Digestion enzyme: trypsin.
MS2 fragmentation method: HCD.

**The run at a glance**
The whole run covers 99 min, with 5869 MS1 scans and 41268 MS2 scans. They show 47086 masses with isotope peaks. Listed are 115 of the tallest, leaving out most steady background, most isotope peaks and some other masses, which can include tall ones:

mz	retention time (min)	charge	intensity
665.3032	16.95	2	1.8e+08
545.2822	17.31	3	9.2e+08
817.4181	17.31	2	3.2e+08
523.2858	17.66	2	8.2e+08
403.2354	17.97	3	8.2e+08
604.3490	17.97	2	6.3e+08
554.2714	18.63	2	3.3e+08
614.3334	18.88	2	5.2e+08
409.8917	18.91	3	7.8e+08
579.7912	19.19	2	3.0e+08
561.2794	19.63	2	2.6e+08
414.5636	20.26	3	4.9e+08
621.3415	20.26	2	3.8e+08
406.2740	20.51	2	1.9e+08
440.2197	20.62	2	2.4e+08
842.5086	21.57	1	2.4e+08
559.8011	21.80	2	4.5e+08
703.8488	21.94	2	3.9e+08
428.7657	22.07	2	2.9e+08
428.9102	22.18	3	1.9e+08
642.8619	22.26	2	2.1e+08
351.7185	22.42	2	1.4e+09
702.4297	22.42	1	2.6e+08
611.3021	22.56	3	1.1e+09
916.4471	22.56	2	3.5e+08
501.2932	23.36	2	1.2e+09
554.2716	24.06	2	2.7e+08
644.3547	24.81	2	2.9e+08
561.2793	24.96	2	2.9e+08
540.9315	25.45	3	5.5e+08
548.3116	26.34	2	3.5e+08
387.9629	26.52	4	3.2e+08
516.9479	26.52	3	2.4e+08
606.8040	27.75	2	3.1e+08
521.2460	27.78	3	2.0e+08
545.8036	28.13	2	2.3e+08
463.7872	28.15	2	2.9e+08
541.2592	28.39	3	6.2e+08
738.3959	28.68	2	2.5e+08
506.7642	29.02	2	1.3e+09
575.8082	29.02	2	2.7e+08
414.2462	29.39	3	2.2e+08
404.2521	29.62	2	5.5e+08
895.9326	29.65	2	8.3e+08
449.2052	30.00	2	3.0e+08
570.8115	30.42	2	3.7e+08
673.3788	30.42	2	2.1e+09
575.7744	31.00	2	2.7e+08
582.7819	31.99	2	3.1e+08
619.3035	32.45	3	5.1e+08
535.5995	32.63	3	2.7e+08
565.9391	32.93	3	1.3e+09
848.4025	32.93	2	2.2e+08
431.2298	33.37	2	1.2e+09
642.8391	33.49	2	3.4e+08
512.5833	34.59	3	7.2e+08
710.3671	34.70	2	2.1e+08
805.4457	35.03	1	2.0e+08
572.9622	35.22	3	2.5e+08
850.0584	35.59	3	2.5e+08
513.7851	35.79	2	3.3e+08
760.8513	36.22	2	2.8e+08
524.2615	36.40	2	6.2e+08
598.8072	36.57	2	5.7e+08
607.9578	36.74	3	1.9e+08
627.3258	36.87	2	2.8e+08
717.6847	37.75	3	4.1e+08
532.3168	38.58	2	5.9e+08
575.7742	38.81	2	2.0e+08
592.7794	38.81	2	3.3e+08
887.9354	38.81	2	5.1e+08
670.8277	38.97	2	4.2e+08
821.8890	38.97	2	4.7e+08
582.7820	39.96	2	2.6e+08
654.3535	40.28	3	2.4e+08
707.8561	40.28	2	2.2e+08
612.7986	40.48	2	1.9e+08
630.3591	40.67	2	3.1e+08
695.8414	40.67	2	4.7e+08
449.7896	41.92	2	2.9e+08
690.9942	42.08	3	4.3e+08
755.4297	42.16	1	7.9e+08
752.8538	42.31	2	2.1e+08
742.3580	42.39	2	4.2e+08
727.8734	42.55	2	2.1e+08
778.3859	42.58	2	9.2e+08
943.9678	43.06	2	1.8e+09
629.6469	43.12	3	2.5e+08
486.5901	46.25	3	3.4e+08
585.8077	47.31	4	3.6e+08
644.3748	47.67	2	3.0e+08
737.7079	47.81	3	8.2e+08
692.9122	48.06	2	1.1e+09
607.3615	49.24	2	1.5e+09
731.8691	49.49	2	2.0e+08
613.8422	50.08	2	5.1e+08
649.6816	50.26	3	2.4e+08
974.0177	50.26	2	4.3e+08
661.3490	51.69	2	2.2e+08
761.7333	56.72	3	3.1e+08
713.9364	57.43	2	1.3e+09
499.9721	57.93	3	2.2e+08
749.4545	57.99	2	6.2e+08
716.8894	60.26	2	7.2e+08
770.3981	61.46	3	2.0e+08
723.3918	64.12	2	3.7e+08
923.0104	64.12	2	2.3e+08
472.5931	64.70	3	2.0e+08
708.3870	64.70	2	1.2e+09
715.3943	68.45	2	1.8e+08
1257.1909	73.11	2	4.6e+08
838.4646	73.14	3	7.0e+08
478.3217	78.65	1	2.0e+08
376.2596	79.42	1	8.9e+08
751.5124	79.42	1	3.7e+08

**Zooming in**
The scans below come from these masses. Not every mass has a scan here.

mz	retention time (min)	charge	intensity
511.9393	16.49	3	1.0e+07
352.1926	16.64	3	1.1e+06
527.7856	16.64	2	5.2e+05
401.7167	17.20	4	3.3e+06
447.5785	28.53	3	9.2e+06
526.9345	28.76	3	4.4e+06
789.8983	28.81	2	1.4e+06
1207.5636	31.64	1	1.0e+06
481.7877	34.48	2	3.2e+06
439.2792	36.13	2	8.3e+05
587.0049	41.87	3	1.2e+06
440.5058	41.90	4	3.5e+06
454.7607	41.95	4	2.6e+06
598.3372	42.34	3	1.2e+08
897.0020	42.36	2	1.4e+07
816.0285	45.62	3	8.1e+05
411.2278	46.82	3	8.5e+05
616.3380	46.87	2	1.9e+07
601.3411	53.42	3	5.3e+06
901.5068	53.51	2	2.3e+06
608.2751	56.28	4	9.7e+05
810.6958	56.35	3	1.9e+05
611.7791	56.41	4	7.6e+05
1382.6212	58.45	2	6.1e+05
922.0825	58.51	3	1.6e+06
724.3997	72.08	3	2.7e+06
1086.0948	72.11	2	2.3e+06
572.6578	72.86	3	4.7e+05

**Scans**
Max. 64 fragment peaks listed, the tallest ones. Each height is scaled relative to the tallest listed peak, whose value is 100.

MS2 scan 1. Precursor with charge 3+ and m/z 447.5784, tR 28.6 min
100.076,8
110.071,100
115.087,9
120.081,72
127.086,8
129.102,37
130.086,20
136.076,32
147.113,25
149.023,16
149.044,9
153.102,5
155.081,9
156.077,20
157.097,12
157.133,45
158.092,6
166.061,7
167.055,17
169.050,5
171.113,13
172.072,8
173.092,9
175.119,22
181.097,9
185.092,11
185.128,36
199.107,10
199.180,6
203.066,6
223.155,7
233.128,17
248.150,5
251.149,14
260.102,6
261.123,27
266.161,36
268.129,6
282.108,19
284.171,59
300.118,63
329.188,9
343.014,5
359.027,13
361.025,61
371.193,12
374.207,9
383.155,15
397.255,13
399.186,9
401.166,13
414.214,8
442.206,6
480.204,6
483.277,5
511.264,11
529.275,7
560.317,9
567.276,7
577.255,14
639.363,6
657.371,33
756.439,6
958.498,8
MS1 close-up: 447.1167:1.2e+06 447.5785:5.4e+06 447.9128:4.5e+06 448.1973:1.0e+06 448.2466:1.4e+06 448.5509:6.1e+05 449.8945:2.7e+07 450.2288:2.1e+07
Peptide call: LATPSDVPYIHK
How sure: secure, 99%
Peak labels: imm. H (110.071), internal-PSD (300.118), y2 (284.171), a2 (157.133), y1-18 (129.102), b2 (185.128), y2-18 (266.161), y5 (657.371), imm. Y (136.076), y1 (147.113), y1-17 (130.086), internal-PSD-18 (282.108), internal-TPSD (401.166), y3 (397.255), internal-PYIH (511.264), internal-PSDV (399.186), y4 (560.317), internal-PYI (374.207), y5^2 (329.188), y8 (958.498), internal-YIH (414.214), b6-18 (567.276), y6 (756.439)

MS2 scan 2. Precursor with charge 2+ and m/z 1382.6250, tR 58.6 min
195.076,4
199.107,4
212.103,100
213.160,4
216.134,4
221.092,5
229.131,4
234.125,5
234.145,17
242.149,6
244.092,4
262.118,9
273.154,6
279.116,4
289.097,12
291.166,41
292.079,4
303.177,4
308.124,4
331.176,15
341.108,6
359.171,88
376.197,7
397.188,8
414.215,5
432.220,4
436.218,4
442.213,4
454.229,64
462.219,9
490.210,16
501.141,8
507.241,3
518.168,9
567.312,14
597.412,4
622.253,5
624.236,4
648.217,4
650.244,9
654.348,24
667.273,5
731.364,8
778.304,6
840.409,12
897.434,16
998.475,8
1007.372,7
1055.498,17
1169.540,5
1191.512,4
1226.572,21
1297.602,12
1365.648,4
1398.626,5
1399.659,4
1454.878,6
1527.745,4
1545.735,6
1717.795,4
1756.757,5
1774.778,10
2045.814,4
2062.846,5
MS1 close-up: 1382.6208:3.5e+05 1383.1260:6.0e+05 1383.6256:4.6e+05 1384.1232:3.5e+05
Peptide call: VIPNFMC(+57.02)QGGDFTAGNGTGGESIYGSK
How sure: secure, 99%
Peak labels: internal-PN (212.103), internal-PNF (359.171), y4 (454.229), y3 (291.166), y6 (654.348), y13 (1226.572), y11 (1055.498), y2 (234.145), y9 (897.434), internal-PNFM (490.210), y5 (567.312), y14 (1297.602), internal-C(+57.02)Q (289.097), y8 (840.409), y19 (1774.778), internal-NF (262.118), internal-PNFMC(+57.02) (650.244), y10 (998.475), internal-PNFMC(+57.02)Q (778.304), y16 (1545.735), y3-18 (273.154), internal-YG (221.092), y15 (1398.626), y21 (2062.846), internal-NF-28 (234.125), y12 (1169.540), y19-18 (1756.757), internal-YGS (308.124), internal-GGE (244.092), internal-FM (279.116), internal-MC(+57.02) (292.079), y4-18 (436.218), b2 (213.160), y2-18 (216.134)

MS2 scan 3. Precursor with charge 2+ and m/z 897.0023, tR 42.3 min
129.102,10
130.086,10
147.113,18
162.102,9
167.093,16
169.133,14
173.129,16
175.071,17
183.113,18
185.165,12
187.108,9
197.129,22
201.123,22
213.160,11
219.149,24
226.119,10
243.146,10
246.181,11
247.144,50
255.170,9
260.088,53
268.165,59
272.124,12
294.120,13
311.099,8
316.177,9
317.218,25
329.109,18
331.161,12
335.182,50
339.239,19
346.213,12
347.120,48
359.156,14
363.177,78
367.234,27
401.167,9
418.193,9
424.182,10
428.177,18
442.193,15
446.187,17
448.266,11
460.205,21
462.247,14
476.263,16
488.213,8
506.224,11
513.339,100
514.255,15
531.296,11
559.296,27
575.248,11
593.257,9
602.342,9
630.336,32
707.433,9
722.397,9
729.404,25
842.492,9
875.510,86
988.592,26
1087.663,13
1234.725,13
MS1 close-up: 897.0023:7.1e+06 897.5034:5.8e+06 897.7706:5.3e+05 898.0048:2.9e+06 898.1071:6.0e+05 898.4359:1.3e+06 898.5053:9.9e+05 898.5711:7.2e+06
Peptide call: LSSGDVFVIPAGHPVAVK
How sure: secure, 99%
Peak labels: y5 (513.339), y9 (875.510), internal-PAGH (363.177), internal-PVA (268.165), internal-SGD (260.088), internal-SSGD (347.120), internal-PAGHPV (559.296), internal-PVAV (367.234), y10 (988.592), y3 (317.218), b2 (201.123), b5 (460.205), b2-18 (183.113), y1 (147.113), a2 (173.129), b5-18 (442.193), internal-SGDV (359.156), y12 (1234.725), y11 (1087.663), internal-GDV (272.124), internal-VFV (346.213), y2 (246.181), y1-18 (129.102), internal-PAG (226.119), y1-17 (130.086)

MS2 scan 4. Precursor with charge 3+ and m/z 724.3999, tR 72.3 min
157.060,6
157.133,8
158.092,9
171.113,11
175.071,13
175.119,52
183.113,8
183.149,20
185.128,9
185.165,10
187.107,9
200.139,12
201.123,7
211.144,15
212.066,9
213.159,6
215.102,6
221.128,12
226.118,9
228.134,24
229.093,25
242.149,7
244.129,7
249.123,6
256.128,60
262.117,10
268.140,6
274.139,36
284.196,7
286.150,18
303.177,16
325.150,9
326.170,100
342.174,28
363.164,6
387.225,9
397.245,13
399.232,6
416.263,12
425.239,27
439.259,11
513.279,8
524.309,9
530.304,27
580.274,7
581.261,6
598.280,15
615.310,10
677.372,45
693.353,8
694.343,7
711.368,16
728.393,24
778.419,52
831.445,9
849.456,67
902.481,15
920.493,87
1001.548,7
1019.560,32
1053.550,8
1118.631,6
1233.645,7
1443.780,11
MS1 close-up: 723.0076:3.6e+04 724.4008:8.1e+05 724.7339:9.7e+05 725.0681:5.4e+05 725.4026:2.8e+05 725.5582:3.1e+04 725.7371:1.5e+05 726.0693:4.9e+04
Peptide call: SSVINNLPLDVVAATFNLQR
How sure: secure, 99%
Peak labels: internal-PLD (326.170), y8 (920.493), y7 (849.456), b3-18 (256.128), y1 (175.119), y6 (778.419), y5 (677.372), b3 (274.139), y9 (1019.560), internal-INN (342.174), y4 (530.304), internal-PLDV (425.239), internal-NN (229.093), internal-IN (228.134), b7 (728.393), internal-LP-28 (183.149), y2-17 (286.150), b7-17 (711.368), y2 (303.177), internal-LP (211.144), y8-18 (902.481), b6-17 (598.280), b2 (175.071), internal-TF-28 (221.128), internal-IN-28 (200.139), y3 (416.263), y13 (1443.780), internal-VA (171.113), internal-FN (262.117), b6 (615.310), internal-VI-28 (185.165), internal-SV (187.107), y1-17 (158.092), internal-PLDVV (524.309), y7-18 (831.445), b4 (387.225), internal-AAT-18 (226.118), b10 (1053.550), y4-17 (513.279), internal-LQ (242.149), y9-18 (1001.548), internal-AAT (244.129), b2-18 (157.060), internal-TFN (363.164), y10 (1118.631), internal-TF (249.123), y3-17 (399.232), internal-VI (213.159), internal-DV (215.102)

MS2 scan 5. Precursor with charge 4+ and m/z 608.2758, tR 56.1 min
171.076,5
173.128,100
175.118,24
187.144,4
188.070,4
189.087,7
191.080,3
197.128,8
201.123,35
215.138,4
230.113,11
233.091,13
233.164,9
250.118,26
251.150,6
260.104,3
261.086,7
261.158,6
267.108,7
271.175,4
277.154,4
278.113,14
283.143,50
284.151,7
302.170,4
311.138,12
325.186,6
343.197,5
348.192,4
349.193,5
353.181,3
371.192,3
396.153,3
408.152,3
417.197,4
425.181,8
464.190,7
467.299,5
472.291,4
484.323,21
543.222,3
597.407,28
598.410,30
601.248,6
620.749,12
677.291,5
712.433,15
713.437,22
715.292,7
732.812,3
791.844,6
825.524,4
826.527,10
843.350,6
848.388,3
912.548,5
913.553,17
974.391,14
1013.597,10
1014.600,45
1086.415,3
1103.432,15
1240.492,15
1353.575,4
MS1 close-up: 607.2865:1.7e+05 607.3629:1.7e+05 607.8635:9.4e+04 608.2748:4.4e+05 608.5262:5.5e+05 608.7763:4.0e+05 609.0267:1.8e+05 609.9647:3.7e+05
Peptide call: FYNYFLTQLHEMQNHC(+57.02)ER
How sure: secure, 99%
Peak labels: a2 (283.143), y1 (175.118), y8 (1103.432), y9 (1240.492), y7 (974.391), y9^2 (620.749), b2 (311.138), b3 (425.181), y3 (464.190), y5 (715.292), y12^2 (791.844), y6 (843.350), internal-LTQ-18 (325.186), y4 (601.248), internal-LTQ (343.197), y10^2 (677.291), y10 (1353.575), y11-17^2 (732.812), y8-17 (1086.415), b6 (848.388), b3-17 (408.152)
Probable co-eluting peptide: TVTSLDLPVLR/2 at m/z 607.36, with b2 (201.123), b3 (302.170), y4 (484.323), y5 (597.407), y6 (712.433), y8 (912.548), y9 (1013.597)

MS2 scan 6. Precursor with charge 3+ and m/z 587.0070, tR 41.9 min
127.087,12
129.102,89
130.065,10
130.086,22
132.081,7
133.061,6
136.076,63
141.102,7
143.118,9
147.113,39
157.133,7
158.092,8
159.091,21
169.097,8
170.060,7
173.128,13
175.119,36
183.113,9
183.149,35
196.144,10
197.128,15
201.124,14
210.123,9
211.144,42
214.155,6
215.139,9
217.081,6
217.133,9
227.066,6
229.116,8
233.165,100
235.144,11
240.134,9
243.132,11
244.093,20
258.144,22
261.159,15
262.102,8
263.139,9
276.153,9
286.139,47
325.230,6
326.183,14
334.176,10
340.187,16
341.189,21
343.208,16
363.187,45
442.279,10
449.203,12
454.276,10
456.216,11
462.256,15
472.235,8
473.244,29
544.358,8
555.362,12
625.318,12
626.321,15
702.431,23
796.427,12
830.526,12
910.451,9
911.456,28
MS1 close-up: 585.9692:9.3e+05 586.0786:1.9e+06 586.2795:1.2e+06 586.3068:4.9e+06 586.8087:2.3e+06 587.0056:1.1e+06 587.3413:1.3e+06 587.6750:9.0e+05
Peptide call: QLKSNNPFKFLVPAR
How sure: probable, 90%
Peak labels: y1 (175.119), y6 (702.431), y3 (343.208), y3-17 (326.183), y5 (555.362), y7 (830.526), y4 (442.279), y1-17 (158.092), a2 (214.155)

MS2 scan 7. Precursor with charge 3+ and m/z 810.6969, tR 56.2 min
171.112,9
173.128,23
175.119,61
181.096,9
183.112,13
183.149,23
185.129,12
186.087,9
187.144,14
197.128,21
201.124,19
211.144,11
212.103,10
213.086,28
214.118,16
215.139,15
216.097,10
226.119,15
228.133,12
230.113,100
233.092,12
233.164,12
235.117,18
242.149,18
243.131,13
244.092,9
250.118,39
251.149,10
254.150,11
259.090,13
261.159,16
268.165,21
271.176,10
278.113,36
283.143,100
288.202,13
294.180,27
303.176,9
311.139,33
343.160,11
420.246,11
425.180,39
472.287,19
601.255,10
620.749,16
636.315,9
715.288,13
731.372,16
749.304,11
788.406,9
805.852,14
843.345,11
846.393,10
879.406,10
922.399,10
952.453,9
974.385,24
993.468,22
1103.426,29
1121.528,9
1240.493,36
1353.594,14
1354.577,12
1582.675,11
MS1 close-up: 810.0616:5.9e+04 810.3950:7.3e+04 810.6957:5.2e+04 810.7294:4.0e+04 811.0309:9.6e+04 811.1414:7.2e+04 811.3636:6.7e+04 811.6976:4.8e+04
The same neutral mass as scan 5, in a different charge state and at about the same time. The peaks in common include scan 5's y4, y5, y6, y7, y8, y9, y9^2 and y10.
Peptide call: FYNYFLTQLHEMQNHC(+57.02)ER
How sure: secure, 99%
Peak labels: a2 (283.143), y1 (175.119), b3 (425.180), y9 (1240.493), b2 (311.139), y8 (1103.426), y7 (974.385), y9^2 (620.749), y10 (1353.594), y5 (715.288), y6 (843.345), y12 (1582.675), y4 (601.255)

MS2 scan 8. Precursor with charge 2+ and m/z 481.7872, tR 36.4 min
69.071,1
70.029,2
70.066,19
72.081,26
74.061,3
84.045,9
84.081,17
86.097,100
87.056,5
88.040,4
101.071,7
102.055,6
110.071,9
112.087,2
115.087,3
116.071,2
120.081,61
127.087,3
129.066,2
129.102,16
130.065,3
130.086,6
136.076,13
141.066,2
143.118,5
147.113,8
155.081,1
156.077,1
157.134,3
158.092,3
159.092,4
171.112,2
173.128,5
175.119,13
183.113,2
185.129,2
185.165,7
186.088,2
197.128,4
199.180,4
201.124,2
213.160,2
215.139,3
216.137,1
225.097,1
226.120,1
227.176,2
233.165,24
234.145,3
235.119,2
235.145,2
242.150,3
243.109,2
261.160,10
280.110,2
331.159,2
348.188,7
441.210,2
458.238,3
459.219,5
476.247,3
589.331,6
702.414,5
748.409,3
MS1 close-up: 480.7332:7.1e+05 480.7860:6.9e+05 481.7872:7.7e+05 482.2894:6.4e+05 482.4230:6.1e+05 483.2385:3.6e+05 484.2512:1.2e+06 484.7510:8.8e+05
Peptide call: LFLLQNSK
How sure: secure, 99%
Peak labels: imm. L/I (86.097), imm. F (120.081), a2 (233.165), imm. K-17 (84.081), y1-18 (129.102), b2 (261.160), imm. Q-17 (84.045), y1 (147.113), y3 (348.188), imm. Q (101.071), y1-17 (130.086), y5 (589.331), y4-17 (459.219), imm. N (87.056), y6 (702.414), internal-LL-28 (199.180), y2 (234.145), internal-LQ (242.150), y4 (476.247), y4-18 (458.238), internal-LL (227.176), internal-QN (243.109), y3-17 (331.159), y2-18 (216.137)

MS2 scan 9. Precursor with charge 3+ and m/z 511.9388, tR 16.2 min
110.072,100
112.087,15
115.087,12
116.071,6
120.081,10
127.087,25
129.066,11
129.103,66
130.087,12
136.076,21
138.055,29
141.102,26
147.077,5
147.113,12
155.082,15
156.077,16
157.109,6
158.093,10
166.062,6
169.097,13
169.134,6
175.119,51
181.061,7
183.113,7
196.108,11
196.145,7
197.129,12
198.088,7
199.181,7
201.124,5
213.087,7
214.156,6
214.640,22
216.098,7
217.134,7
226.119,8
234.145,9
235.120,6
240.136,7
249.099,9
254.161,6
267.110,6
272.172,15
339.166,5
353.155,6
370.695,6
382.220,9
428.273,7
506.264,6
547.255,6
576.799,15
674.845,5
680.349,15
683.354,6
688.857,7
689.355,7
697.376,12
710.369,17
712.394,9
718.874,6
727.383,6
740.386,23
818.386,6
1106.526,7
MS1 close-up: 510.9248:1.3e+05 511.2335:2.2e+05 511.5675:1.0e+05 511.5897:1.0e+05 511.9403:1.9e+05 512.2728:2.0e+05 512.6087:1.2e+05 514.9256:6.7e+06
Peptide call: none found

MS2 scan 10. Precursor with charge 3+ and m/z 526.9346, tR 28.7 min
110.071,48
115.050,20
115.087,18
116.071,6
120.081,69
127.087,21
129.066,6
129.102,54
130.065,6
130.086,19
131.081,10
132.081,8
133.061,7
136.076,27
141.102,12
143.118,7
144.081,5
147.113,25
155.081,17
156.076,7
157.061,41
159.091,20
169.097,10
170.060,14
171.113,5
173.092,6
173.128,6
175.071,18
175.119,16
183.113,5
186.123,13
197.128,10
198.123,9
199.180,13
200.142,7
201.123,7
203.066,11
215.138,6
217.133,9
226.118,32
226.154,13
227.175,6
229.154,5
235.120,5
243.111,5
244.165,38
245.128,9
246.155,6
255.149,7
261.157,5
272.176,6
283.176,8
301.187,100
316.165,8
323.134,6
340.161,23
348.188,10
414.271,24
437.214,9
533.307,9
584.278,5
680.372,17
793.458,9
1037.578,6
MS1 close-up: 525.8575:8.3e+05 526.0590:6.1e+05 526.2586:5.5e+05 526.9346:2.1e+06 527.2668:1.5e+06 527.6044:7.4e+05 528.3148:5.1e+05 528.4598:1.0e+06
Peptide call: SDPQNPFIFK(+57.02)SNK
How sure: probable, 90%
Peak labels: imm. F (120.081), y1-18 (129.102), y1 (147.113), internal-PQN (340.161), y1-17 (130.086), a2 (175.071), y5 (680.372), b2 (203.066), y2^2 (131.081), y3 (348.188), y4 (533.307), internal-PQNP (437.214), y6 (793.458), y8 (1037.578), y2 (261.157)

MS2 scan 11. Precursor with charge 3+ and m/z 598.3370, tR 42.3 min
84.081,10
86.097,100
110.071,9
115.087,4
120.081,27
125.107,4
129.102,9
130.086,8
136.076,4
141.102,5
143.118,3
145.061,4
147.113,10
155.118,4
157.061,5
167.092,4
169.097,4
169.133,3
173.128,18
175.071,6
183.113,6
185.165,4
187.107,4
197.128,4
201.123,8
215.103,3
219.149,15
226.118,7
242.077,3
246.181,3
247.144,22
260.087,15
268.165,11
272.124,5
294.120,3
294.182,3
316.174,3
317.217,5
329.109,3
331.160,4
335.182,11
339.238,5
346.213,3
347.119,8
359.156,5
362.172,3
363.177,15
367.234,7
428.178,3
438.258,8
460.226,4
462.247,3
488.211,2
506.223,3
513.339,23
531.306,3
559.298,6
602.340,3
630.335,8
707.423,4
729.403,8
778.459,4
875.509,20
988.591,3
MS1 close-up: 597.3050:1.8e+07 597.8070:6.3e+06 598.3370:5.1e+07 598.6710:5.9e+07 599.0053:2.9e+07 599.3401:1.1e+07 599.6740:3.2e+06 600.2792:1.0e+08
The same neutral mass as scan 3, in a different charge state and at about the same time. Recurring here: scan 3's b2, y1, y2, y3, y5, y9 and y10.
Peptide call: LSSGDVFVIPAGHPVAVK
How sure: secure, 99%
Peak labels: imm. L/I (86.097), imm. F (120.081), y5 (513.339), internal-VF (247.144), y9 (875.509), a2 (173.128), internal-VF-28 (219.149), internal-PAGH (363.177), internal-SGD (260.087), internal-PVA (268.165), y1 (147.113), imm. K-17 (84.081), imm. H (110.071), y1-18 (129.102), y9^2 (438.258), b2 (201.123), y1-17 (130.086), internal-SSGD (347.119), internal-PAG (226.118), internal-PVAV (367.234), internal-SS (175.071), internal-PAGHPV (559.298), b2-18 (183.113), y3 (317.217), internal-SS-18 (157.061), internal-GDV (272.124), internal-PA-28 (141.102), internal-SGDV (359.156), internal-PV (197.128), y7 (707.423), internal-DV-28 (187.107), internal-SG (145.061), internal-PA (169.097), y8 (778.459), y10 (988.591), y2 (246.181), internal-PV-28 (169.133), internal-DVF (362.172), internal-VFV (346.213), internal-SGD-18 (242.077), internal-DV (215.103)

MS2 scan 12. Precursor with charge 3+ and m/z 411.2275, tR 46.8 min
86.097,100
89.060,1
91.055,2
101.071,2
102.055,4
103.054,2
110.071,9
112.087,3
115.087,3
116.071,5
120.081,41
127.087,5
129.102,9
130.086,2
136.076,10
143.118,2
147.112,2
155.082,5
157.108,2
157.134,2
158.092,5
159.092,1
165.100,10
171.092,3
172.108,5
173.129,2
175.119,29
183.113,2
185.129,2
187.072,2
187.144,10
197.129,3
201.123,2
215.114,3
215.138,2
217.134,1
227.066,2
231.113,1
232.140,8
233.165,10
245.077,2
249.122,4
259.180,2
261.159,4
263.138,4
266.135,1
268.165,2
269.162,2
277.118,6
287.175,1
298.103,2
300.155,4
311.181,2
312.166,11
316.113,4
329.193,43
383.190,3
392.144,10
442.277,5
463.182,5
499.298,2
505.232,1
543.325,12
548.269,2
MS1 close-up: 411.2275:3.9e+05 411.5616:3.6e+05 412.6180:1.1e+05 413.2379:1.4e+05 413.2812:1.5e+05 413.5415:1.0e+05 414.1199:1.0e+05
Peptide call: IFEDAITIPGR
How sure: secure, 99%
Peak labels: imm. L/I (86.097), y3 (329.193), imm. F (120.081), y1 (175.119), y5 (543.325), y3-17 (312.166), internal-IT-28 (187.144), y3^2 (165.100), internal-FED (392.144), a2 (233.165), y2 (232.140), internal-FE (277.118), internal-PG-28 (127.087), y4 (442.277), y1-17 (158.092), internal-PG (155.082), internal-FEDA (463.182), b2 (261.159), internal-DAI (300.155), internal-FE-28 (249.122), internal-EDA (316.113), imm. E (102.055), y2-17 (215.114), internal-IT-18 (197.129), imm. R-17 (112.087), internal-AI-28 (157.134), internal-ED (245.077), internal-EDA-18 (298.103), internal-AI (185.129), internal-IT (215.138), internal-DA (187.072), internal-IPG (268.165), y1-18 (157.108), internal-ED-18 (227.066), y3-18 (311.181), b4 (505.232)

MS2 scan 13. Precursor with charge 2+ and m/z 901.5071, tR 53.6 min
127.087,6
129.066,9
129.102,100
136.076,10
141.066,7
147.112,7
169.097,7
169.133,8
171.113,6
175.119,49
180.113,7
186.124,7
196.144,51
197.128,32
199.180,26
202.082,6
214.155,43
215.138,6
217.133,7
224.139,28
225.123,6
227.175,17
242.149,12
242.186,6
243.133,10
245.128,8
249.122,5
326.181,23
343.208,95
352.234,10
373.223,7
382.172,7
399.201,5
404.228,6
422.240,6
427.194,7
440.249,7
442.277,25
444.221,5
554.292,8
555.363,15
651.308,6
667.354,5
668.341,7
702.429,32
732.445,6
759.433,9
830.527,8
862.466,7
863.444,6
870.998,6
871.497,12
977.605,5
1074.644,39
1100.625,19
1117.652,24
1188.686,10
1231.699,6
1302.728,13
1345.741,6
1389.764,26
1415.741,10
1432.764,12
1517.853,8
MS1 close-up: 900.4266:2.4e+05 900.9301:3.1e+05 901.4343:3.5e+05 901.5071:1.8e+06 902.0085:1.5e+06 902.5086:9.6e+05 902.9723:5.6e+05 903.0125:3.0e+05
Peptide call: unidentified

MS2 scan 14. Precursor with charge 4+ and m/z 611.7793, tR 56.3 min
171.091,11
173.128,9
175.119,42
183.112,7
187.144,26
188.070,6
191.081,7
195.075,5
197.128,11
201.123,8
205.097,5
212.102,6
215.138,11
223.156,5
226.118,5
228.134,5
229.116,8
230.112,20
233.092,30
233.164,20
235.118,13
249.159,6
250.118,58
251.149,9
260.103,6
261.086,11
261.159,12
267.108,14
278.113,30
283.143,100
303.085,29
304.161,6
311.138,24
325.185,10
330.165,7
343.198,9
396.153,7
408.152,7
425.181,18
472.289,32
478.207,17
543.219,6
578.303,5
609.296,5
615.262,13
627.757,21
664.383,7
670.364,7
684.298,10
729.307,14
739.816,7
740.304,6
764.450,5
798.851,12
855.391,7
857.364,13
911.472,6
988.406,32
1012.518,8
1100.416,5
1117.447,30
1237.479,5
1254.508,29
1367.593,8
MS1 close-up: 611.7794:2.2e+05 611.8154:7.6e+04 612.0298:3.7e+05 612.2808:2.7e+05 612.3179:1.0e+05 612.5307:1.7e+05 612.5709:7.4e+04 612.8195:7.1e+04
Compared with scan 5, the neutral mass is about 14.01 Da heavier. Recurring here: that scan's b2, b3 and y1. Moved by the same mass: scan 5's y3 to 478.207, y4 to 615.262, y5 to 729.307, y6 to 857.364, y7 to 988.406.
Peptide call: FYNYFLTQLHEMQNHC(+71.04)ER
How sure: probable, 90%
Peak labels: a2 (283.143), internal-YN-28 (250.118), y1 (175.119), y7 (988.406), y8 (1117.447), internal-YN (278.113), y9 (1254.508), internal-LT-28 (187.144), b2 (311.138), y9^2 (627.757), internal-FL-28 (233.164), internal-TQ (230.112), b3 (425.181), y3 (478.207), internal-HE (267.108), y5 (729.307), y6 (857.364), y4 (615.262), internal-FL (261.159), y12^2 (798.851), internal-LT (215.138), internal-LT-18 (197.128), y10^2 (684.298), internal-LTQ-18 (325.185), internal-LH (251.149), internal-LTQ (343.198), y10 (1367.593), y11-17^2 (739.816), y13^2 (855.391), b3-17 (408.152), internal-TQ-18 (212.102), y2 (304.161), internal-LH-28 (223.156), y8-17 (1100.416), y9-17 (1237.479)

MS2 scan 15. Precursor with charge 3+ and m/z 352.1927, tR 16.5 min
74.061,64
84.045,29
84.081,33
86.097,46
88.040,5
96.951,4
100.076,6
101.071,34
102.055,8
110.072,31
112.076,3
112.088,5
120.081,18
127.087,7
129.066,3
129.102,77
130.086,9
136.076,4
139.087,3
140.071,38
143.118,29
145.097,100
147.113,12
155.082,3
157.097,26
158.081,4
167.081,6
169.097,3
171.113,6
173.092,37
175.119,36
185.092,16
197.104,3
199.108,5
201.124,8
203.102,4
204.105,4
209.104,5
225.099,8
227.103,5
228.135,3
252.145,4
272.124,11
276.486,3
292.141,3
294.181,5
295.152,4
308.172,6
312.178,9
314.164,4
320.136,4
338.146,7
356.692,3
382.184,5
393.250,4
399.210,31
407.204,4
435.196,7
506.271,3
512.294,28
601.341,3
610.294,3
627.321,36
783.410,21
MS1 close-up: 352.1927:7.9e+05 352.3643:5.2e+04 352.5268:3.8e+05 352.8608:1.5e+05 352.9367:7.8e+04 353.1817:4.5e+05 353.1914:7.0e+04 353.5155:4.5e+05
Peptide call: TAVGVDISHR
How sure: secure, 99%
Peak labels: a2 (145.097), internal-VG-28 (129.102), a1 (74.061), imm. L/I (86.097), b2 (173.092), y1 (175.119), y5 (627.321), imm. H (110.072), y3 (399.210), internal-AV-28 (143.118), y4 (512.294), internal-VG (157.097), y7 (783.410), internal-GVD (272.124), y2 (312.178), internal-SH (225.099), internal-IS (201.124), internal-AV (171.113), imm. R-17 (112.088), y3-17 (382.184), imm. D (88.040), y2-17 (295.152), y5^2 (314.164), b2-18 (155.082), internal-AVG (228.135), y5-17 (610.294), internal-SH-28 (197.104)

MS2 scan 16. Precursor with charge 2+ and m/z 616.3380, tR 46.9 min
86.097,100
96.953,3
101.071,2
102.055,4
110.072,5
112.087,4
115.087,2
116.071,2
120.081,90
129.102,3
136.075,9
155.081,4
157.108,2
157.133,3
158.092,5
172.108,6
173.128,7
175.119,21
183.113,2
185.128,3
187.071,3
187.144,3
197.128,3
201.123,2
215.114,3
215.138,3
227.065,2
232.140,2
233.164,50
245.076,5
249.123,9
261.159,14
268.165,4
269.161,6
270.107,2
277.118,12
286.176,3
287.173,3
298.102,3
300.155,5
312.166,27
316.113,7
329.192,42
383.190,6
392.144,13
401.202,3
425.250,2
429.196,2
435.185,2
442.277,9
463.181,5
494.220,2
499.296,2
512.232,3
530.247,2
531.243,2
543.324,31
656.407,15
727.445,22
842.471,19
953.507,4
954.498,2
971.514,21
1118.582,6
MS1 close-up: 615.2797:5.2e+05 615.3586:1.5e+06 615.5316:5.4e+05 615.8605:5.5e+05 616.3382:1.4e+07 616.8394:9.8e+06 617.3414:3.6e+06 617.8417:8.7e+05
The same neutral mass as scan 12, at another charge and at about the same time. Shared peaks include that scan's b2, y1, y2, y3, y4 and y5.
Peptide call: IFEDAITIPGR
How sure: secure, 99%
Peak labels: imm. L/I (86.097), imm. F (120.081), a2 (233.164), y3 (329.192), y5 (543.324), y3-17 (312.166), y7 (727.445), y1 (175.119), y9 (971.514), y8 (842.471), y6 (656.407), b2 (261.159), internal-FED (392.144), internal-FE (277.118), y4 (442.277), internal-FE-28 (249.123), internal-EDA (316.113), y10 (1118.582), internal-FEDA (463.181), internal-ED (245.076), y1-17 (158.092), internal-DAI (300.155), y9-18 (953.507), imm. E (102.055), internal-IPG (268.165), imm. R-17 (112.087), internal-PG (155.081), internal-AI-28 (157.133), internal-IT-18 (197.128), internal-IT-28 (187.144), internal-IT (215.138), internal-AIT (286.176), internal-AI (185.128), y2-17 (215.114), internal-DAIT (401.202), internal-DA (187.071), internal-EDA-18 (298.102), internal-EDAI (429.196), y2 (232.140), y1-18 (157.108), internal-ED-18 (227.065), y4-17 (425.250)

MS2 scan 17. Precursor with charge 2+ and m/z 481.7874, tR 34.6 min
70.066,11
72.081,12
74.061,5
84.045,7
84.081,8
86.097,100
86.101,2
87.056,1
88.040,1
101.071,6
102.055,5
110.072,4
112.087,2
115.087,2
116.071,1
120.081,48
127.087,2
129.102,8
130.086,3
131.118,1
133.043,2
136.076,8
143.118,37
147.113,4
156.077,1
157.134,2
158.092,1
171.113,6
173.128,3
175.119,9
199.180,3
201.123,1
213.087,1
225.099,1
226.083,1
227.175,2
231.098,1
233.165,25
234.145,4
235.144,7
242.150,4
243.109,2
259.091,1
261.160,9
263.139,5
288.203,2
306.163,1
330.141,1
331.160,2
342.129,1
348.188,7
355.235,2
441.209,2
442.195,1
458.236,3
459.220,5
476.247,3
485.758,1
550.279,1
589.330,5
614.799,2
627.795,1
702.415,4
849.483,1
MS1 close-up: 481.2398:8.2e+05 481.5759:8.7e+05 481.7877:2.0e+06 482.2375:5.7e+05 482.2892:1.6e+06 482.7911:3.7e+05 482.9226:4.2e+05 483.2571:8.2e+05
The same precursor as scan 8, but 2 min earlier. Recurring here: that scan's b2, y1, y2, y3, y4, y5 and y6.
Peptide call: LFLLQNSK
How sure: secure, 99%
Peak labels: imm. L/I (86.097), imm. F (120.081), a2 (233.165), b2 (261.160), imm. K-17 (84.081), y1-18 (129.102), y3 (348.188), imm. Q-17 (84.045), imm. Q (101.071), y4-17 (459.220), y5 (589.330), y1 (147.113), y6 (702.415), y2 (234.145), internal-LQ (242.150), y4 (476.247), internal-LL-28 (199.180), y1-17 (130.086), y4-18 (458.236), internal-QN (243.109), y3-17 (331.160), internal-LL (227.175), internal-LLQ (355.235), y7 (849.483), imm. N (87.056), internal-QNS (330.141)

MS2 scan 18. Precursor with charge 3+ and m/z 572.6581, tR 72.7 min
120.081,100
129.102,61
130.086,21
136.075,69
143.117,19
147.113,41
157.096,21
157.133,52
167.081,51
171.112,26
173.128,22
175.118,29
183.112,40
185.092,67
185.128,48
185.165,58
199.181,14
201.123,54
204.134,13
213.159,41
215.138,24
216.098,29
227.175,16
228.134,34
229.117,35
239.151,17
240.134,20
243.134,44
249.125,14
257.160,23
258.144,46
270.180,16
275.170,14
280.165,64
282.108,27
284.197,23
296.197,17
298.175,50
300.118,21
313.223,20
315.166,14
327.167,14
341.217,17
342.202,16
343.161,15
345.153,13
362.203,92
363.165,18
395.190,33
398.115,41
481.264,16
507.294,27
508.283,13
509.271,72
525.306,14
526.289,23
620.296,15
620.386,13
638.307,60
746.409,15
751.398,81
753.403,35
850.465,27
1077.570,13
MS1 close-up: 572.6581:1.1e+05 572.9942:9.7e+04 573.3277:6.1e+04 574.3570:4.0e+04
Peptide call: IDPSILGGLVLEFSQK
How sure: secure, 99%
Peak labels: imm. F (120.081), y3 (362.203), y6 (751.398), y4 (509.271), y1-18 (129.102), y5 (638.307), a2 (201.123), a3 (298.175), y2-17 (258.144), y1 (147.113), b2 (229.117), b8 (753.403), internal-LGG (228.134), b4-18 (395.190), internal-DPS-18 (282.108), y7 (850.465), b5 (526.289), y2-18 (257.160), internal-ILG (284.197), y1-17 (130.086), internal-DPS (300.118), internal-FSQ (363.165), internal-ILGG (341.217), internal-VLE (342.202), internal-GLV (270.180), y5-18 (620.296), internal-PSILGG (525.306), y2 (275.170), internal-FSQ-18 (345.153)

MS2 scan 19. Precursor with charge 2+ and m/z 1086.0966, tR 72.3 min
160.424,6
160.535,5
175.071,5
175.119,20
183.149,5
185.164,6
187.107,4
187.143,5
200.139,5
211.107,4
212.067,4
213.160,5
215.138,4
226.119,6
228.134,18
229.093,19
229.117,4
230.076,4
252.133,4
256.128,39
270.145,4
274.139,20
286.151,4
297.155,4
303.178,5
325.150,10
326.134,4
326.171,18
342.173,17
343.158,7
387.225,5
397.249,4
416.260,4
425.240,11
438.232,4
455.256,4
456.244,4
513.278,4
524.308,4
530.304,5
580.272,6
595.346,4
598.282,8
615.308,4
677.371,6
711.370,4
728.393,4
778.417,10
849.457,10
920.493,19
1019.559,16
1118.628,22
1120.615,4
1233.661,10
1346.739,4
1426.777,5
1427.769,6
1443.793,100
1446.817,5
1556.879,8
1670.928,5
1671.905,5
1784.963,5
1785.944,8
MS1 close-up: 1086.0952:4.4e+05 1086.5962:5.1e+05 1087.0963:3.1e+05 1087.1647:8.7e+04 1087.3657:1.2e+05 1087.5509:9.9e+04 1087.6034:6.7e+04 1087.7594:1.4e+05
The same neutral mass as scan 4, at another charge and at about the same time. The peaks in common include scan 4's y4, y5, y6, y7, y8, y9, y10 and y13.
Peptide call: SSVINNLPLDVVAATFNLQR
How sure: secure, 99%
Peak labels: y13 (1443.793), b3-18 (256.128), y10 (1118.628), y1 (175.119), b3 (274.139), y8 (920.493), internal-NN (229.093), internal-PLD (326.171), internal-IN (228.134), y9 (1019.559), internal-PLDV (425.240), y7 (849.457), y6 (778.417), y11 (1233.661), y14 (1556.879), b6-17 (598.282), internal-VI-28 (185.164), y13-17 iso1 (1427.769), y5 (677.371), internal-VI (213.160), internal-IN-28 (200.139), y13-17 (1426.777), y4 (530.304), y15 (1670.928), y16 (1784.963), b4 (387.225), b2 (175.071), y2 (303.178), internal-PLDVV (524.308), b7 (728.393), b6 (615.308), y12 (1346.739), y3 (416.260), internal-LD (229.117), internal-PLDVVA (595.346), y2-17 (286.151), y4-17 (513.278), b7-17 (711.370), internal-SV (187.107)

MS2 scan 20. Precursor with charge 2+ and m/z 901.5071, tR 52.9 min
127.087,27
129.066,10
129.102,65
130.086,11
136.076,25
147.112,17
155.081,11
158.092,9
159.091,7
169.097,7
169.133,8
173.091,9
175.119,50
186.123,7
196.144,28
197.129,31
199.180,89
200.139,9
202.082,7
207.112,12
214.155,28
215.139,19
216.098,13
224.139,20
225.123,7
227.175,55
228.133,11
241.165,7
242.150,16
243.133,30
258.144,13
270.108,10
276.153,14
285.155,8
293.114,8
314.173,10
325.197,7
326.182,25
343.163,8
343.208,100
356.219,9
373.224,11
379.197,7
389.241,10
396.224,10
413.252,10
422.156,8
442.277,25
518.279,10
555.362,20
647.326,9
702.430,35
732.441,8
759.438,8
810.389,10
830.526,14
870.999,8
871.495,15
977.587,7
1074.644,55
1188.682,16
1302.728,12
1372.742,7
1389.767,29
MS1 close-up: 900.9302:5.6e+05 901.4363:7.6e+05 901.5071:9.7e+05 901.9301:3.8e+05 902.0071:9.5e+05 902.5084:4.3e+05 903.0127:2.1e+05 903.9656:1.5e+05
Relative to scan 6, this peptide measures about 43.00 Da heavier. The peaks in common include scan 6's y1, y3, y4, y5, y6 and y7.
Peptide call: QLK(+43.01)SNNPFKFLVPAR
How sure: probable, 85%
Peak labels: y3 (343.208), y9 (1074.644), y1 (175.119), y6 (702.430), internal-VP (197.129), y12 (1389.767), a2 (214.155), y4 (442.277), y3-17 (326.182), y5 (555.362), b2-18 (224.139), y10 (1188.682), b2 (242.150), y7 (830.526), y11 (1302.728), internal-PFK (373.224), b3 (413.252), b3-17 (396.224), y1-17 (158.092), internal-VP-28 (169.133), internal-PFKFLV (732.441), internal-PA (169.097), b2-17 (225.123), internal-SN (202.082), y8 (977.587), y3-18 (325.197), y12-17 (1372.742)

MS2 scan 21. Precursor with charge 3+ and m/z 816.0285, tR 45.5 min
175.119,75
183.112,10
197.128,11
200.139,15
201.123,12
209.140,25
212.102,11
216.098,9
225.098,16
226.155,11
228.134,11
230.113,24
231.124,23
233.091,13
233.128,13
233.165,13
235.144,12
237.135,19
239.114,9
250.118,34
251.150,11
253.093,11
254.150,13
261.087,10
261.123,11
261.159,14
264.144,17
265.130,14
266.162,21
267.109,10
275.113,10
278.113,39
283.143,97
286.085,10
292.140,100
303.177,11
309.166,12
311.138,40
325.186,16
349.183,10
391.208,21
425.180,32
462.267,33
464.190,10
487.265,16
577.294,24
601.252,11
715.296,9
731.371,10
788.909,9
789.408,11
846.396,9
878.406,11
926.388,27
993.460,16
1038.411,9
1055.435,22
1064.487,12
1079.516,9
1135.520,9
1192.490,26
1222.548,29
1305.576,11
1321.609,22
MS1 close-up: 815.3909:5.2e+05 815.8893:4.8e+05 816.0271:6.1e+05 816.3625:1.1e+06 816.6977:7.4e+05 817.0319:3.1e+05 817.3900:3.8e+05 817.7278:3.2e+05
Compared with scan 5, the neutral mass is about 15.99 Da heavier. The peaks in common include scan 5's b2, b3, y1, y3, y4 and y5.
Peptide call: FYNYFLTQLHEM(+15.99)QNHC(+57.02)ER
How sure: favoured, 70%
Peak labels: a2 (283.143), y1 (175.119), b2 (311.138), b3 (425.180), y7-64 (926.388), y9-64 (1192.490), y8-64 (1055.435), y10-64 (1305.576), y4 (601.252), y3 (464.190), y5 (715.296)

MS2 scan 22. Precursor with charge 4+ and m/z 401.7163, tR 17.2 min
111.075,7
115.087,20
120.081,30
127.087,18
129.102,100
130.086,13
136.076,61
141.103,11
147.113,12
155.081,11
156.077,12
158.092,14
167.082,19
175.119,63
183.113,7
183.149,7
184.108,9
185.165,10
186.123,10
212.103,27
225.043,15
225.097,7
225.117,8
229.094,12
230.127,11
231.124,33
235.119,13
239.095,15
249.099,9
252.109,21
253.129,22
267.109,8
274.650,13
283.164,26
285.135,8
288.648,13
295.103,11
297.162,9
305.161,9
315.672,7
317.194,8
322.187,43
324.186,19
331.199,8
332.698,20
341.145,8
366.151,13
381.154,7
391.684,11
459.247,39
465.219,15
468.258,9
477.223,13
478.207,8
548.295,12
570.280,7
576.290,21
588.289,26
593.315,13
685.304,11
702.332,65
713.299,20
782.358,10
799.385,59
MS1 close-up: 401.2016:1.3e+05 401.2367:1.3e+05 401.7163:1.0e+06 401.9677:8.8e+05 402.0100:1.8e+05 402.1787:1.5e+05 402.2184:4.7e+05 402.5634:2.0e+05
Peptide call: VKHNNVIPNEHFR
How sure: secure, 98%
Peak labels: y5 (702.332), y1 (175.119), y6 (799.385), y2 (322.187), y3 (459.247), imm. F (120.081), y4 (588.289), b5-17 (576.290), internal-HNNV (465.219), y1-17 (158.092), b5-17^2 (288.648), internal-HNN (366.151), b5 (593.315), y3^2 (230.127), y5-17 (685.304), y6-17^2 (391.684), y6-17 (782.358), b5^2 (297.162), y2-17 (305.161), internal-PNEH (478.207), internal-PNE (341.145), y4-18 (570.280), internal-NEH (381.154)

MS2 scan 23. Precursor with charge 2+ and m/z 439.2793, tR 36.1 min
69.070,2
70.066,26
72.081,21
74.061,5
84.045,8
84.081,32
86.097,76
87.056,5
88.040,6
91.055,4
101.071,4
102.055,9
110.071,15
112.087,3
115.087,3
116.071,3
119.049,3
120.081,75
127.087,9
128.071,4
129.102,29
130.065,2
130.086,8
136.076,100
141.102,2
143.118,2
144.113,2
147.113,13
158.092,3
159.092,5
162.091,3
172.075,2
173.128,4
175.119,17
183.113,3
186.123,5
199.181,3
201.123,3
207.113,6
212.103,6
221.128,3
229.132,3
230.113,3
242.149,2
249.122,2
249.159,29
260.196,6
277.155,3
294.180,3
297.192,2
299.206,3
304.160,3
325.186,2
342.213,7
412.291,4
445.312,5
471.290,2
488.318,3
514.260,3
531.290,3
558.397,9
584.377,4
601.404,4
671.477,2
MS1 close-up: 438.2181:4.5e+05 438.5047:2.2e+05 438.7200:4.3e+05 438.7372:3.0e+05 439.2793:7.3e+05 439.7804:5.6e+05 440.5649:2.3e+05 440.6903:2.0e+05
Peptide call: YLLGK(+43.01)LK
How sure: uncertain, 40%
Other candidates: (+43.01)-YLLGKLK [outside chance, 15%]
Too few site-determining ions to place the modification firmly.
Peak labels under the best match: imm. Y (136.076), imm. L/I (86.097), imm. K-17 (84.081), a2 (249.159), y1-18 (129.102), y1 (147.113), y1-17 (130.086), internal-LGK(+43.01) (342.213), y2 (260.196), y5-17 (584.377), y5 (601.404), b2 (277.155), y4 (488.318), y4-17 (471.290)

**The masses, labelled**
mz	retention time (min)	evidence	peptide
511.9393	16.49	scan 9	unassigned
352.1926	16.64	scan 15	TAVGVDISHR
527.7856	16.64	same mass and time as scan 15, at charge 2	TAVGVDISHR
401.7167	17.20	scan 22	VKHNNVIPNEHFR
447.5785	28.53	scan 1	LATPSDVPYIHK
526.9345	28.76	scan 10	SDPQNPFIFK(+57.02)SNK
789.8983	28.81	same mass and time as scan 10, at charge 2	SDPQNPFIFK(+57.02)SNK
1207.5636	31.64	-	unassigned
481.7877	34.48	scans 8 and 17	LFLLQNSK
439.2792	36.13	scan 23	YLLGK(+43.01)LK (only a guess)
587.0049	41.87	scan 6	QLKSNNPFKFLVPAR
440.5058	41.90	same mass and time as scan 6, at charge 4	QLKSNNPFKFLVPAR
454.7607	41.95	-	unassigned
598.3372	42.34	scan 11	LSSGDVFVIPAGHPVAVK
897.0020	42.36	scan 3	LSSGDVFVIPAGHPVAVK
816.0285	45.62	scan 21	FYNYFLTQLHEM(+15.99)QNHC(+57.02)ER (uncertain)
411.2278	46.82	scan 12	IFEDAITIPGR
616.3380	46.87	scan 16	IFEDAITIPGR
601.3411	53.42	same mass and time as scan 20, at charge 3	QLK(+43.01)SNNPFKFLVPAR
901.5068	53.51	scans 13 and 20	QLK(+43.01)SNNPFKFLVPAR
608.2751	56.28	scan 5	FYNYFLTQLHEMQNHC(+57.02)ER
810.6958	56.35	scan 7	FYNYFLTQLHEMQNHC(+57.02)ER
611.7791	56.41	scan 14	FYNYFLTQLHEMQNHC(+71.04)ER
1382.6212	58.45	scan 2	VIPNFMC(+57.02)QGGDFTAGNGTGGESIYGSK
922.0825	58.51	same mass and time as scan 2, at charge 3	VIPNFMC(+57.02)QGGDFTAGNGTGGESIYGSK
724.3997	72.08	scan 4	SSVINNLPLDVVAATFNLQR
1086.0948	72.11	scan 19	SSVINNLPLDVVAATFNLQR
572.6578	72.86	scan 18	IDPSILGGLVLEFSQK